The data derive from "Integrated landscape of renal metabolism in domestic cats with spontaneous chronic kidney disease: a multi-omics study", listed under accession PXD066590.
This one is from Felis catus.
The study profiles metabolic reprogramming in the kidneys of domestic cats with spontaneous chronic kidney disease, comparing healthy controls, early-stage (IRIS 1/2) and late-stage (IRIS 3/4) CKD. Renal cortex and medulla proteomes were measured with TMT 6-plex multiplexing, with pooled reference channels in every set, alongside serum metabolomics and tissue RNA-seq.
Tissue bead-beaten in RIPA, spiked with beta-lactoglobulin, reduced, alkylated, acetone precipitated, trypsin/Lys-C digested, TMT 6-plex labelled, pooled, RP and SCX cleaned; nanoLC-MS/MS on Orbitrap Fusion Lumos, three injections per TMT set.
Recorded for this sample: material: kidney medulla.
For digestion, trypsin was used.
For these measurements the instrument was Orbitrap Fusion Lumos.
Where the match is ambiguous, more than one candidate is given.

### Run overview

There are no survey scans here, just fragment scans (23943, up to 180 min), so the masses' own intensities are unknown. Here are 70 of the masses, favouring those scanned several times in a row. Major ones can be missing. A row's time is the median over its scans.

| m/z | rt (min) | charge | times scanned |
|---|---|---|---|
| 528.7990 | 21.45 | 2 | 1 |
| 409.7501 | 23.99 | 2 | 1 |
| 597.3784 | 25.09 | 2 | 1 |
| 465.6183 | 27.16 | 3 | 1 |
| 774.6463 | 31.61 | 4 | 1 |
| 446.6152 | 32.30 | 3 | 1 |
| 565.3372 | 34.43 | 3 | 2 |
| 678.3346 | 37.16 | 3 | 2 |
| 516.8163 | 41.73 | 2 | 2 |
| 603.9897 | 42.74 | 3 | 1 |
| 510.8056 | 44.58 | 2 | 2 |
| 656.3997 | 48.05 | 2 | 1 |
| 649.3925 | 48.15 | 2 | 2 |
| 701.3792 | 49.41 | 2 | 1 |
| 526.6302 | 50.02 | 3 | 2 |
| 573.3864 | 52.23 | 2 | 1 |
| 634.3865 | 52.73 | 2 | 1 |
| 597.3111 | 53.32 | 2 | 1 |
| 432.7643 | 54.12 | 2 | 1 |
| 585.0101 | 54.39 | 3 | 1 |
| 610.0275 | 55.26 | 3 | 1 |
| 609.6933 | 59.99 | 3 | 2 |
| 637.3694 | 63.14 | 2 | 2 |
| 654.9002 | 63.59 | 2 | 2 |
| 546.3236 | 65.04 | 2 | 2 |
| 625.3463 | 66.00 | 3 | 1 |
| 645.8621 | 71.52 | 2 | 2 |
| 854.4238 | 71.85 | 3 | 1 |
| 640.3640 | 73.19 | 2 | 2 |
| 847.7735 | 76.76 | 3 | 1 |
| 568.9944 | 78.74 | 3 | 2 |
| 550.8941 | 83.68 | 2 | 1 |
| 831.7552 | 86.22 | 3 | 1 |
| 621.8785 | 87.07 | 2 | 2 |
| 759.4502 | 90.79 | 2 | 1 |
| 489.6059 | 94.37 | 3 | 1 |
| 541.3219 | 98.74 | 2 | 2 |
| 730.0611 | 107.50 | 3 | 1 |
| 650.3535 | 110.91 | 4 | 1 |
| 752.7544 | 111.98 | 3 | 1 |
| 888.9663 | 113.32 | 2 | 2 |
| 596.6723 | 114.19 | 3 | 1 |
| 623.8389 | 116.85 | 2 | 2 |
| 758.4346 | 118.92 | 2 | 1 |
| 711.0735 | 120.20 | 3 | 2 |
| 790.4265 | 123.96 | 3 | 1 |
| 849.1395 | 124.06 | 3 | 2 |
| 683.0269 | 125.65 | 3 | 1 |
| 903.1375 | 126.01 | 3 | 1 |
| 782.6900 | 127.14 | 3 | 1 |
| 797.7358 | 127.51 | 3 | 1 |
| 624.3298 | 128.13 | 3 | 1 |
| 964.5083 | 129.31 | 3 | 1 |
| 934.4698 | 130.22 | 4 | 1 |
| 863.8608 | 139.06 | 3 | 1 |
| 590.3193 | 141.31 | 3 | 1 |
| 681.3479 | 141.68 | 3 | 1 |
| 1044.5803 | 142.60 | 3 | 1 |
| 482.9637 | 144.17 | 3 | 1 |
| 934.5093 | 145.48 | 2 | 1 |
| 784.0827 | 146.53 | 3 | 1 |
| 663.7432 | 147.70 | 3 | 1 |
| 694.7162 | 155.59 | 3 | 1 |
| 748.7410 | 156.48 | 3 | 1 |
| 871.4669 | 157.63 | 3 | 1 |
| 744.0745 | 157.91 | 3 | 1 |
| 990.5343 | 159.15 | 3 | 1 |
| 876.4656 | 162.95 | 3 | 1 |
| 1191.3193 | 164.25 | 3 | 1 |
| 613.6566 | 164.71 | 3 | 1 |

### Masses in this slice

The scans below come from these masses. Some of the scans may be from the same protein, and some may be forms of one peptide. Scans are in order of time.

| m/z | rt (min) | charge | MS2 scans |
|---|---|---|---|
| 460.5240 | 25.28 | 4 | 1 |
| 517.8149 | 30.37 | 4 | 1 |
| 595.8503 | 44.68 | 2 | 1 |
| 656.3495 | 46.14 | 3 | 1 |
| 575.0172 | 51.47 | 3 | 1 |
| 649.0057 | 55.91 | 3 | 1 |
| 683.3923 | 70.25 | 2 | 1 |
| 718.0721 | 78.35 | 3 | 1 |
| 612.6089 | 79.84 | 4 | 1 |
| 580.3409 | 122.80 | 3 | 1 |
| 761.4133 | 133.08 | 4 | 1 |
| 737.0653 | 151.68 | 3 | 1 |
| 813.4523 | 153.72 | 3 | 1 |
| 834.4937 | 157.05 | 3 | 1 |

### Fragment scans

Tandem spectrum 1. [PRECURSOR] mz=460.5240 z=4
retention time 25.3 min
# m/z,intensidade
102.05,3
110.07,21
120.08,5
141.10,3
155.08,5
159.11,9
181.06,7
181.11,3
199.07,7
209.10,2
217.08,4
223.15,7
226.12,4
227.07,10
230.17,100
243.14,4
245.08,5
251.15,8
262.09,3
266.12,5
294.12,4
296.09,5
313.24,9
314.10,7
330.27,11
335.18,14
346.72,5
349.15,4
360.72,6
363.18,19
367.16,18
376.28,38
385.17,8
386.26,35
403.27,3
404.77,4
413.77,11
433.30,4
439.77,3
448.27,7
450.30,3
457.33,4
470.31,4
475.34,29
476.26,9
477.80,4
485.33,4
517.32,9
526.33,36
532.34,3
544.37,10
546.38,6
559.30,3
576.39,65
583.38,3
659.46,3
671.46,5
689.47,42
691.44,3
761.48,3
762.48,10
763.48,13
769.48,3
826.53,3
Leading candidate: EDSVK[+229.1629]PGAHLTVK[+229.1629]
Match confidence: 0.99
From: RRM domain-containing protein (HNRNPA3, A0ABI7ZHC8)
Ion assignments: 230.17: tag ion, 576.39: y3, 689.47: y4, 376.28: y1, 526.33: y8^2, 475.34: y2, 110.07: imm(H), 363.18: int(PGAH), 413.77: y5^2, 227.07: b2-18, 544.37: int(SVK[+229.1629]), 517.32: y8-18^2, 476.26: int(PGAHL), 251.15: int(HL), 314.10: b3-18, 223.15: int(HL-28), 155.08: int(PG), 671.46: y4-18, 266.12: int(GAH), 245.08: b2, 457.33: y2-18, 470.31: y9^3, 404.77: y5-18^2, 226.12: int(PGA), 217.08: a2, 477.80: y7^2, 102.05: a1, 583.38: int(K[+229.1629]PGA), 532.34: y11^3, 826.53: y5, 181.11: int(AH-28), 209.10: int(AH)

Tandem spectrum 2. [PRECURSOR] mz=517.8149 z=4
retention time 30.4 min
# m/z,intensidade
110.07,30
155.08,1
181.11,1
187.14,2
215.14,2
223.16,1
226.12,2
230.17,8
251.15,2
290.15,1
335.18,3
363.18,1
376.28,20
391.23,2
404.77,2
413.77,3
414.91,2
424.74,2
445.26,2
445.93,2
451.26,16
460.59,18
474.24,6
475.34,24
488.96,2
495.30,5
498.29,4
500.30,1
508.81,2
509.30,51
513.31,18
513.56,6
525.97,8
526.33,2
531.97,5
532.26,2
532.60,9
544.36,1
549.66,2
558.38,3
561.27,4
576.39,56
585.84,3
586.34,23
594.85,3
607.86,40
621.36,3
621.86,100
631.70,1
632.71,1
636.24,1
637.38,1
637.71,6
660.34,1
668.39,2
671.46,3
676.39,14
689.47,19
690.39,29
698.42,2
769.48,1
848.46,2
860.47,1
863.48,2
Compared with scan 1, this peptide measures about 229.16 Da heavier. Shared peaks include scan 1's y1, y2, y3, y4 and y5^2. Shifted by that mass: that scan's b2 to 474.24.
Leading candidate: [+229.1629]-EDSVK[+229.1629]PGAHLTVK[+229.1629]
Match confidence: 0.99
From: RRM domain-containing protein (HNRNPA3, A0ABI7ZHC8)
Ion assignments: 621.86: b8^2, 576.39: y3, 509.30: b5^2, 110.07: imm(H), 690.39: b9^2, 475.34: y2, 586.34: b7^2, 376.28: y1, 689.47: y4, 513.31: precursor-18^4, 460.59: b9^3, 451.26: int(HLTV), 230.17: tag ion, 513.56: precursor-17^4, 474.24: b2, 531.97: b11^3, 561.27: b3, 498.29: b10^3, 558.38: y3-18, 671.46: y4-18, 413.77: y5^2, 251.15: int(HL), 187.14: int(LT-28), 404.77: y5-18^2, 215.14: int(LT), 226.12: int(PGA), 660.34: b4, 363.18: int(PGAH), 223.16: int(HL-28), 544.36: int(SVK[+229.1629]), 155.08: int(PG), 500.30: b5-18^2

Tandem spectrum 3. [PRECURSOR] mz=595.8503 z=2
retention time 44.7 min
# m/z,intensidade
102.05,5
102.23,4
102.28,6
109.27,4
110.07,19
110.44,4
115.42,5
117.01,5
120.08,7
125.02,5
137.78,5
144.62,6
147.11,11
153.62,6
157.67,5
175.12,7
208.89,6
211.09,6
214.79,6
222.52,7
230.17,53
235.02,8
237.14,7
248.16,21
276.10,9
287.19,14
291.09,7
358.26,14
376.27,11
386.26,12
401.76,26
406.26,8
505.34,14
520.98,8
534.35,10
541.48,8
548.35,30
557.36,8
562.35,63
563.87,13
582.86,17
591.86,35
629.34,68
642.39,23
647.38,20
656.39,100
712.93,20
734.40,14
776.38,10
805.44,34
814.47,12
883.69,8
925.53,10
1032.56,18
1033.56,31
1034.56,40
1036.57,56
Leading candidate: [+229.1629]-GVAGDWK[+229.1629]
Match confidence: 0.95
From: Sulfotransferase (LOC101088902, A0ABI7ZWZ8)
Ion assignments: 629.34: b5, 562.35: y2, 230.17: tag ion, 805.44: y5, 287.19: b1, 734.40: y4, 358.26: a2, 386.26: b2, 376.27: y1

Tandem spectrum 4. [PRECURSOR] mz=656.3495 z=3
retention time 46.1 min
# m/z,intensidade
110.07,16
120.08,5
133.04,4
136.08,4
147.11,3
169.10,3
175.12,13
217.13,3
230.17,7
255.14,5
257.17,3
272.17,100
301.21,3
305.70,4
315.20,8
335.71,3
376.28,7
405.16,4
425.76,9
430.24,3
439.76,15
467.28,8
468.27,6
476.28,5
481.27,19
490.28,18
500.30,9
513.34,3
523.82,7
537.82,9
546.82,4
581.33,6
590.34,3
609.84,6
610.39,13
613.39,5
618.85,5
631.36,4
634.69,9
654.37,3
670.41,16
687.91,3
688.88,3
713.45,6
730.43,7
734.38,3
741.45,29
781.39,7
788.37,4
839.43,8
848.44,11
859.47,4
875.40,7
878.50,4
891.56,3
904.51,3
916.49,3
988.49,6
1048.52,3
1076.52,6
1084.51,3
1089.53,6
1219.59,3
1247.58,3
Leading candidate: [+229.1629]-AAQIGAHTLSGAC[+57.0215]LDPR
Match confidence: 0.99
From: Electron transfer flavoprotein-ubiquinone oxidoreductase (ETFDH, U5Q9M7)
Ion assignments: 272.17: y2, 741.45: b6, 481.27: b8-18^2, 490.28: b8^2, 670.41: b5, 110.07: imm(H), 439.76: b7^2, 175.12: y1, 848.44: b15^2, 500.30: b3, 537.82: b9-18^2, 839.43: b15-18^2, 875.40: y8, 230.17: tag ion, 713.45: a6, 988.49: y9, 581.33: b10-18^2, 609.84: b11-18^2, 1089.53: y10, 255.14: y2-17, 613.39: b4, 618.85: b11^2, 133.04: imm(C(cam)), 878.50: b7, 788.37: y7, 546.82: b9^2, 590.34: b10^2, 654.37: b12^2, 301.21: b1, 734.38: b13^2

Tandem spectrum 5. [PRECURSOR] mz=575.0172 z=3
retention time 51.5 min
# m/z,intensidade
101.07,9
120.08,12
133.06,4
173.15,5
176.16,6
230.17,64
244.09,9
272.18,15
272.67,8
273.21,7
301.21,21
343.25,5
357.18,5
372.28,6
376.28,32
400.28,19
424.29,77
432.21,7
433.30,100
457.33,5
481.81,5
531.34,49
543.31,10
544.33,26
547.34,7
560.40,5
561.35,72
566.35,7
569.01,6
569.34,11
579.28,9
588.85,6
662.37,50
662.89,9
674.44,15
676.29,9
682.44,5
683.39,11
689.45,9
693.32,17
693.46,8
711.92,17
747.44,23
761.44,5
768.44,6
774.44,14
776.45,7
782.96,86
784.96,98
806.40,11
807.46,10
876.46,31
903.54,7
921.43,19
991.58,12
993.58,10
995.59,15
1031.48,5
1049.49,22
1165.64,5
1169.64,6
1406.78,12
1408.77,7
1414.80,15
Leading candidate: [+229.1629]-AVFDVDNK[+229.1629]K[+229.1629]
Match confidence: 0.99
From: Succinyl-CoA:3-ketoacid-coenzyme A transferase (OXCT1, A0ABI7Z1F6)
Ion assignments: 424.29: y3^2, 230.17: tag ion, 662.37: b4, 531.34: y5^2, 376.28: y1, 876.46: b6, 301.21: b1, 400.28: b2, 711.92: y8^2, 120.08: imm(F), 569.34: precursor-17^3, 273.21: a1, 547.34: b3, 372.28: a2, 588.85: y6^2, 569.01: precursor-18^3, 481.81: y4^2, 761.44: b5

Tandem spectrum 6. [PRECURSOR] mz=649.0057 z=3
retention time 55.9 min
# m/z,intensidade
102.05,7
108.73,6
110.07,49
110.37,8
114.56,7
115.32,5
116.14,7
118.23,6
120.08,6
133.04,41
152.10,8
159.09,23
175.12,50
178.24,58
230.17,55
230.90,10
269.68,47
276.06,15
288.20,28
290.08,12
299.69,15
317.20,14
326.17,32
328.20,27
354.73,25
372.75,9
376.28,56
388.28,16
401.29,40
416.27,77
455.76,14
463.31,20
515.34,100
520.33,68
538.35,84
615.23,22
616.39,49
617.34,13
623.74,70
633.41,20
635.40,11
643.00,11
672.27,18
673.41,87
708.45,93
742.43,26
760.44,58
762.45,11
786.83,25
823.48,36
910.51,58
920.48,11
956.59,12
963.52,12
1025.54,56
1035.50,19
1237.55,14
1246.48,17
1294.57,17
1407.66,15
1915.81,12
Leading candidate: [+229.1629]-SVVTGSC[+57.0215]DSDGLHIIR
Match confidence: 0.99
From: Cubilin (CUBN, A0ABI7YTC7)
Ion assignments: 515.34: b3, 708.45: y6, 673.41: b5, 538.35: y4, 416.27: b2, 910.51: y8, 760.44: b6, 1025.54: y9, 230.17: tag ion, 175.12: y1, 110.07: imm(H), 616.39: b4, 269.68: y4^2, 133.04: imm(C(cam)), 401.29: y3, 823.48: y7, 288.20: y2, 742.43: b6-18, 354.73: y6^2, 1035.50: b8, 1294.57: b11, 388.28: a2, 1407.66: b12, 276.06: int(C[+57.0215]D), 1237.55: b10, 455.76: y8^2, 317.20: b1, 643.00: precursor-18^3

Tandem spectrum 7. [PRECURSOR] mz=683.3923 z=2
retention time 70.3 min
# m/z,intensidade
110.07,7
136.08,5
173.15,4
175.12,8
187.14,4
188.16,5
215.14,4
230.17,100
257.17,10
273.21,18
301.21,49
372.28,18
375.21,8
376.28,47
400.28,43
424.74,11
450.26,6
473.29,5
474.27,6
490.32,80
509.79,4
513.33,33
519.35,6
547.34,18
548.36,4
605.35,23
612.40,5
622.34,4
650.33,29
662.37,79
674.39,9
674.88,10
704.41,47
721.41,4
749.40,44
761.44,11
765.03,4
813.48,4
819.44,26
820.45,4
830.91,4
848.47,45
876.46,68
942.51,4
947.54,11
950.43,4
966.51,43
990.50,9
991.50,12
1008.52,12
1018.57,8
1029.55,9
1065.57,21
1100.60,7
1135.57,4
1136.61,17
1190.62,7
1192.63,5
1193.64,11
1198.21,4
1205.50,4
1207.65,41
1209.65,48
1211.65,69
Compared with scan 5, this peptide measures about 357.26 Da lighter. Recurring here: scan 5's b1, b2, b3, b4, b5, b6 and y1.
Leading candidate: [+229.1629]-AVFDVDNK[+229.1629]
Match confidence: 0.99
From: Succinyl-CoA:3-ketoacid-coenzyme A transferase (OXCT1, A0ABI7Z1F6)
Ion assignments: 230.17: tag ion, 490.32: y2, 662.37: b4, 876.46: b6, 301.21: b1, 376.28: y1, 704.41: y4, 848.47: a6, 400.28: b2, 966.51: y6, 819.44: y5, 605.35: y3, 1065.57: y7, 273.21: a1, 372.28: a2, 547.34: b3, 761.44: b5, 674.88: precursor-17^2, 674.39: precursor-18^2, 990.50: b7, 519.35: a3, 473.29: y2-17

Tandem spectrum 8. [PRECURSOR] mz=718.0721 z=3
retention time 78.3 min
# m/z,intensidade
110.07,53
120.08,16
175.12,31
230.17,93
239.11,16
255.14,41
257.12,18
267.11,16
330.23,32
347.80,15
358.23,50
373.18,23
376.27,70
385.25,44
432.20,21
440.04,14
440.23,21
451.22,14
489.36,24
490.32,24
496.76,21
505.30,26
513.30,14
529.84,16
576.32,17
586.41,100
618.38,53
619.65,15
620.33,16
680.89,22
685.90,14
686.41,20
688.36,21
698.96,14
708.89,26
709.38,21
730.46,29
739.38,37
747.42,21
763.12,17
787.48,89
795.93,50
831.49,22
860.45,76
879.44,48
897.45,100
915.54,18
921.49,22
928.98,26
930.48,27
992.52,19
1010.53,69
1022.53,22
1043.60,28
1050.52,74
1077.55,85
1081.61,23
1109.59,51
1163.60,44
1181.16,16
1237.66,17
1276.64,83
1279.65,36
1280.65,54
Leading candidate: [+229.1629]-TSTGYGTLVQQGGSPIK[+229.1629]
Match confidence: 0.99
From: Succinyl-CoA:3-ketoacid-coenzyme A transferase (OXCT1, A0ABI7Z1F6)
Ion assignments: 897.45: b7, 586.41: y3, 230.17: tag ion, 787.48: y6, 376.27: y1, 1010.53: b8, 1109.59: b9, 879.44: b7-18, 739.38: b5, 730.46: y5, 1043.60: y8, 489.36: y2, 992.52: b8-18, 915.54: y7, 1237.66: b10, 576.32: b4, 513.30: y8-18^2

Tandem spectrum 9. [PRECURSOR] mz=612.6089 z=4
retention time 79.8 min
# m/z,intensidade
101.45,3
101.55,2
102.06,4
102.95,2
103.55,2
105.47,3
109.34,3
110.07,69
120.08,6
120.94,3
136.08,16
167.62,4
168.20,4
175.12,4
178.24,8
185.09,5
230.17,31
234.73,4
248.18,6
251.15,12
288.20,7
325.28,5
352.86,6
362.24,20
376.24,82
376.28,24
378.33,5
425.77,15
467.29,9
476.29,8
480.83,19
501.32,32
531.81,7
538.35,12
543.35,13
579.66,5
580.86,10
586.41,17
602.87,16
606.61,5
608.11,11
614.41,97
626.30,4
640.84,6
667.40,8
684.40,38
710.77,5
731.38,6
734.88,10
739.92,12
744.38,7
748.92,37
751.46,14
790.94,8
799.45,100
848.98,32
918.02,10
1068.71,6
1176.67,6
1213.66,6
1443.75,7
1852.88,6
Leading candidate: [+229.1629]-TIGLHVTEYEDNLK[+229.1629]K[+229.1629]
Match confidence: 0.99
From: Electron transfer flavoprotein-ubiquinone oxidoreductase (ETFDH, U5Q9M7)
Ion assignments: 799.45: y9^2, 614.41: b4, 376.24: b5^2, 110.07: imm(H), 684.40: y7^2, 748.92: y8^2, 848.98: y10^2, 501.32: b3, 230.17: tag ion, 376.28: y1, 480.83: y4^2, 586.41: a4, 136.08: imm(Y), 602.87: y6^2, 425.77: b6^2, 751.46: b5, 251.15: int(LH), 739.92: y8-18^2, 538.35: y5^2, 608.11: precursor-18^4, 467.29: b7-18^2, 476.29: b7^2, 790.94: y9-17^2, 744.38: b11^2, 531.81: b8-18^2, 102.06: imm(E)

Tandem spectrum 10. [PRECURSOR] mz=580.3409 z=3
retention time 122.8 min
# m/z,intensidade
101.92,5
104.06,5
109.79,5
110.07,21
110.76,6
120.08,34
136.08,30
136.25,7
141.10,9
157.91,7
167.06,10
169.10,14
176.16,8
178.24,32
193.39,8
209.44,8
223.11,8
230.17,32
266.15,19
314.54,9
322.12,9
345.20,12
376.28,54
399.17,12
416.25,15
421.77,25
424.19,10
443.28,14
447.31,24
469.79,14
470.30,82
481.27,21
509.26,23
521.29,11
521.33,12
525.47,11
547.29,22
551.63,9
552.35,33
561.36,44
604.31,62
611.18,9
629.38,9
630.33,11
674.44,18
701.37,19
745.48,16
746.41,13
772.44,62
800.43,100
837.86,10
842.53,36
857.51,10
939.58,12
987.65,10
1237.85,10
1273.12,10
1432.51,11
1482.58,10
Leading candidate: [+229.1629]-WMGPVPPAINAK[+229.1629]
Match confidence: 0.99
From: Glutathione S-transferase kappa (GSTK1, A0ABI7Y9Q5)
Ion assignments: 800.43: b5, 470.30: y7^2, 604.31: b3, 772.44: a5, 376.28: y1, 561.36: y3, 842.53: y6, 230.17: tag ion, 421.77: y6^2, 447.31: y2, 547.29: b2, 701.37: b4, 266.15: int(PPA), 674.44: y4, 745.48: y5, 416.25: b1, 169.10: int(PA), 939.58: y7, 141.10: int(PA-28)

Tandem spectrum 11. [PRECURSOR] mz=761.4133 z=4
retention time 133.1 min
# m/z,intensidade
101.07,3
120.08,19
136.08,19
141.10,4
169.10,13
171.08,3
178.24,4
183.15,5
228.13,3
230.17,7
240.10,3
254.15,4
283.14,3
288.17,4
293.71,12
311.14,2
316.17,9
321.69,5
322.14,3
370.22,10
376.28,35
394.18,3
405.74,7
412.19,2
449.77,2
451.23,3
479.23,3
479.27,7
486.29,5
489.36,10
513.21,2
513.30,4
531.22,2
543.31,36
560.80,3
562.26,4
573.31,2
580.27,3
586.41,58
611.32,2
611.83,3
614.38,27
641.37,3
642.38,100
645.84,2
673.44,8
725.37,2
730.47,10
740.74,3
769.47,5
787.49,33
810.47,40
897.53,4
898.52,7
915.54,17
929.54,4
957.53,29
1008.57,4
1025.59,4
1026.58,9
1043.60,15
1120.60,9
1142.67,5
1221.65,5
Compared with scan 8, this peptide measures about 890.43 Da heavier. Shared peaks include that scan's y1, y2, y3, y5, y6, y7 and y8.
Leading candidate: [+229.1629]-AGGAGVPAFYTSTGYGTLVQQGGSPIK[+229.1629]
Match confidence: 0.99
From: Succinyl-CoA:3-ketoacid-coenzyme A transferase (OXCT1, A0ABI7Z1F6)
Ion assignments: 642.38: b6, 586.41: y3, 810.47: b8, 543.31: b5, 376.28: y1, 787.49: y6, 957.53: b9, 614.38: a6, 120.08: imm(F), 136.08: imm(Y), 915.54: y7, 1043.60: y8, 169.10: int(PA), 293.71: y3^2, 489.36: y2, 730.47: y5, 316.17: int(PAF), 1026.58: y8-17, 1120.60: b10, 673.44: y4, 898.52: y7-17, 230.17: tag ion, 486.29: b4, 1142.67: y9, 769.47: y6-18, 1221.65: b11, 1025.59: y8-18, 929.54: a9, 141.10: int(PA-28), 897.53: y7-18, 513.30: y8-18^2, 254.15: int(GVP), 479.23: int(PAFY), 580.27: int(PAFYT), 394.18: int(FYT-18), 101.07: imm(Q), 283.14: int(FY-28), 228.13: int(VQ), 322.14: int(TGY), 311.14: int(FY), 412.19: int(FYT)

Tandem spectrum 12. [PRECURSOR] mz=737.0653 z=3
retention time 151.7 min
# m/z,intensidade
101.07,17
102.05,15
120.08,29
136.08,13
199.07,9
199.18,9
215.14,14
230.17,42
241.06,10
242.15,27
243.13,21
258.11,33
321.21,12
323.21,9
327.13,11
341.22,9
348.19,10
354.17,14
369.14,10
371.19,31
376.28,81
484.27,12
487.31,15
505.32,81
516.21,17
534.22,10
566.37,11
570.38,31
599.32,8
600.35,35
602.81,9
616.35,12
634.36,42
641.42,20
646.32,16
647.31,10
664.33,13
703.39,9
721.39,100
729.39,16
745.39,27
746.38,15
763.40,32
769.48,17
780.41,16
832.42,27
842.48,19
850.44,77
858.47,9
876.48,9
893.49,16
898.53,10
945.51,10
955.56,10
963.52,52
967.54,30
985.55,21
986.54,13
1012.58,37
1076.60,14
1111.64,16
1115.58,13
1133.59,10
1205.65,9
Leading candidate: QSTSFLVLQEILESEEK[+229.1629]
Match confidence: 0.99
From: PDZ and LIM domain 1 (PDLIM1, A0ABI7XWP8)
Ion assignments: 721.39: y4, 505.32: y2, 376.28: y1, 850.44: y5, 963.52: y6, 230.17: tag ion, 634.36: y3, 258.11: int(QE), 763.40: b7, 371.19: int(LQE), 120.08: imm(F), 242.15: int(LQ), 832.42: y5-18, 745.39: b7-18, 243.13: int(EI), 101.07: a1, 646.32: b6-18, 102.05: imm(E), 487.31: y2-18, 1076.60: y7, 215.14: int(EI-28), 1115.58: b10-18, 664.33: b6, 986.54: b9-18, 616.35: y3-18, 484.27: int(LQEI), 1133.59: b10, 647.31: b6-17, 348.19: int(SFL), 945.51: y6-18, 534.22: b5-17, 1205.65: y8, 876.48: b8, 703.39: y4-18, 199.07: b2-17, 341.22: int(VLQ), 858.47: b8-18

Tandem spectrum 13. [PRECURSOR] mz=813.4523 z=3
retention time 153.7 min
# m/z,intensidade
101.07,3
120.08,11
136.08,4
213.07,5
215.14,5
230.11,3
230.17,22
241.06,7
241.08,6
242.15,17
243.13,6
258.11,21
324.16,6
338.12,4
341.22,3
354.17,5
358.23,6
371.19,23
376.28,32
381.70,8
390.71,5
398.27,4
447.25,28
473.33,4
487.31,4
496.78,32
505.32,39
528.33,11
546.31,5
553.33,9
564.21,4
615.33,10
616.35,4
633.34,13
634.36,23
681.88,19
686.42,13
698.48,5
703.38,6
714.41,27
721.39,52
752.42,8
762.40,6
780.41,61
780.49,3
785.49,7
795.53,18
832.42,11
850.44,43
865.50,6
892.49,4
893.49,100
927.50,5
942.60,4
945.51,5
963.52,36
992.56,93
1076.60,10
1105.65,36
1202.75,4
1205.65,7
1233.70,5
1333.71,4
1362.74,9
Relative to scan 12, the neutral mass is about 229.16 Da heavier. Recurring here: that scan's y1, y2, y3, y4, y5, y6, y7 and y8. Shifted by that mass: that scan's b6 to 893.49, b7 to 992.56, b8 to 1105.65, b10 to 1362.74.
Leading candidate: [+229.1629]-QSTSFLVLQEILESEEK[+229.1629]
Match confidence: 0.99
From: PDZ and LIM domain 1 (PDLIM1, A0ABI7XWP8)
Ion assignments: 893.49: b6, 992.56: b7, 780.41: b5, 721.39: y4, 850.44: y5, 505.32: y2, 1105.65: b8, 963.52: y6, 376.28: y1, 634.36: y3, 371.19: int(LQE), 230.17: tag ion, 258.11: int(QE), 242.15: int(LQ), 633.34: b4, 832.42: y5-18, 120.08: imm(F), 615.33: b4-18, 1076.60: y7, 1362.74: b10, 752.42: a5, 1205.65: y8, 358.23: b1, 865.50: a6, 703.38: y4-18, 243.13: int(EI), 762.40: b5-18, 945.51: y6-18, 546.31: b3, 215.14: int(EI-28), 1233.70: b9, 1333.71: y9, 616.35: y3-18, 487.31: y2-18, 101.07: imm(Q), 230.11: int(QE-28), 341.22: int(VLQ)

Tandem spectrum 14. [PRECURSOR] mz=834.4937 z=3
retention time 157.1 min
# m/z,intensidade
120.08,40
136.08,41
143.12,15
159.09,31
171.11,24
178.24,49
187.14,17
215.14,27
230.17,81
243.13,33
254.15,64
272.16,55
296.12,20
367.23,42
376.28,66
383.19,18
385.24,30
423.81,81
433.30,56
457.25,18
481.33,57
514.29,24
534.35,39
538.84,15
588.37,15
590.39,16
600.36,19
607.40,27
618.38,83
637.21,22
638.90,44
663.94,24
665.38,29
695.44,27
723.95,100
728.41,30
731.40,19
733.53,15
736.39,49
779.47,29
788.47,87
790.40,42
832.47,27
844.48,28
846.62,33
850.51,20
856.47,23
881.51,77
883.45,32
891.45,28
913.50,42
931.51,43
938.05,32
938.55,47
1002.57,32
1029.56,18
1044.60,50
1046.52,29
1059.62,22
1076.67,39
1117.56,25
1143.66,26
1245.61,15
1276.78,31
Leading candidate: GLTLIELWEGLTVDDIK[+229.1629]K[+229.1629]
Match confidence: 0.99
From: Succinyl-CoA:3-ketoacid-coenzyme A transferase (OXCT1, A0ABI7Z1F6)
Ion assignments: 723.95: y9^2, 788.47: y10^2, 423.81: y3^2, 230.17: tag ion, 881.51: y11^2, 376.28: y1, 254.15: b3-18, 481.33: y4^2, 272.16: b3, 938.55: y12^2 isotope, 638.90: y7^2, 367.23: b4-18, 1076.67: y5, 243.13: int(IE), 846.62: y3, 1002.57: y13^2, 938.05: y12^2, 159.09: imm(W), 1276.78: y7, 385.24: b4, 779.47: y10-18^2, 215.14: int(LT), 695.44: y8^2, 171.11: b2, 187.14: int(LT-28), 143.12: a2, 733.53: y2, 588.37: y6^2, 538.84: y5^2

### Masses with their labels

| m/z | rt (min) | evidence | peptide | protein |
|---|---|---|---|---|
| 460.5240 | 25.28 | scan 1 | EDSVK[+229.1629]PGAHLTVK[+229.1629] | HNRNPA3 |
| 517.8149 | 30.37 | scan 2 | [+229.1629]-EDSVK[+229.1629]PGAHLTVK[+229.1629] | HNRNPA3 |
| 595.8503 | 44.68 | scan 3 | [+229.1629]-GVAGDWK[+229.1629] | Sulfotransferase (A0ABI7ZWZ8) |
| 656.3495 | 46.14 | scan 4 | [+229.1629]-AAQIGAHTLSGAC[+57.0215]LDPR | ETFDH |
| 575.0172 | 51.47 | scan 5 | [+229.1629]-AVFDVDNK[+229.1629]K[+229.1629] | OXCT1 |
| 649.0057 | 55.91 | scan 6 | [+229.1629]-SVVTGSC[+57.0215]DSDGLHIIR | CUBN |
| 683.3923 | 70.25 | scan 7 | [+229.1629]-AVFDVDNK[+229.1629] | OXCT1 |
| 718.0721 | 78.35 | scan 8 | [+229.1629]-TSTGYGTLVQQGGSPIK[+229.1629] | OXCT1 |
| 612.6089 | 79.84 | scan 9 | [+229.1629]-TIGLHVTEYEDNLK[+229.1629]K[+229.1629] | ETFDH |
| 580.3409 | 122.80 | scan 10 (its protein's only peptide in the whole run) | [+229.1629]-WMGPVPPAINAK[+229.1629] | GSTK1 (rests on one peptide) |
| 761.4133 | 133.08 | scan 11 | [+229.1629]-AGGAGVPAFYTSTGYGTLVQQGGSPIK[+229.1629] | OXCT1 |
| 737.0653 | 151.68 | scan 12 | QSTSFLVLQEILESEEK[+229.1629] | PDLIM1 |
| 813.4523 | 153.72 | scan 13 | [+229.1629]-QSTSFLVLQEILESEEK[+229.1629] | PDLIM1 |
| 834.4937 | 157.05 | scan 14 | GLTLIELWEGLTVDDIK[+229.1629]K[+229.1629] | OXCT1 |

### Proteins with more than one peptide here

- Scans 4 and 9: 2 peptides of Electron transfer flavoprotein-ubiquinone oxidoreductase (ETFDH, U5Q9M7). These scans cover residues 106-122 and 427-441 of its 617 residues.
- Scans 5, 7, 8, 11 and 14: 5 peptides of Succinyl-CoA:3-ketoacid-coenzyme A transferase (OXCT1, A0ABI7Z1F6). These scans cover residues 147-173 and 474-500 of its 562 residues.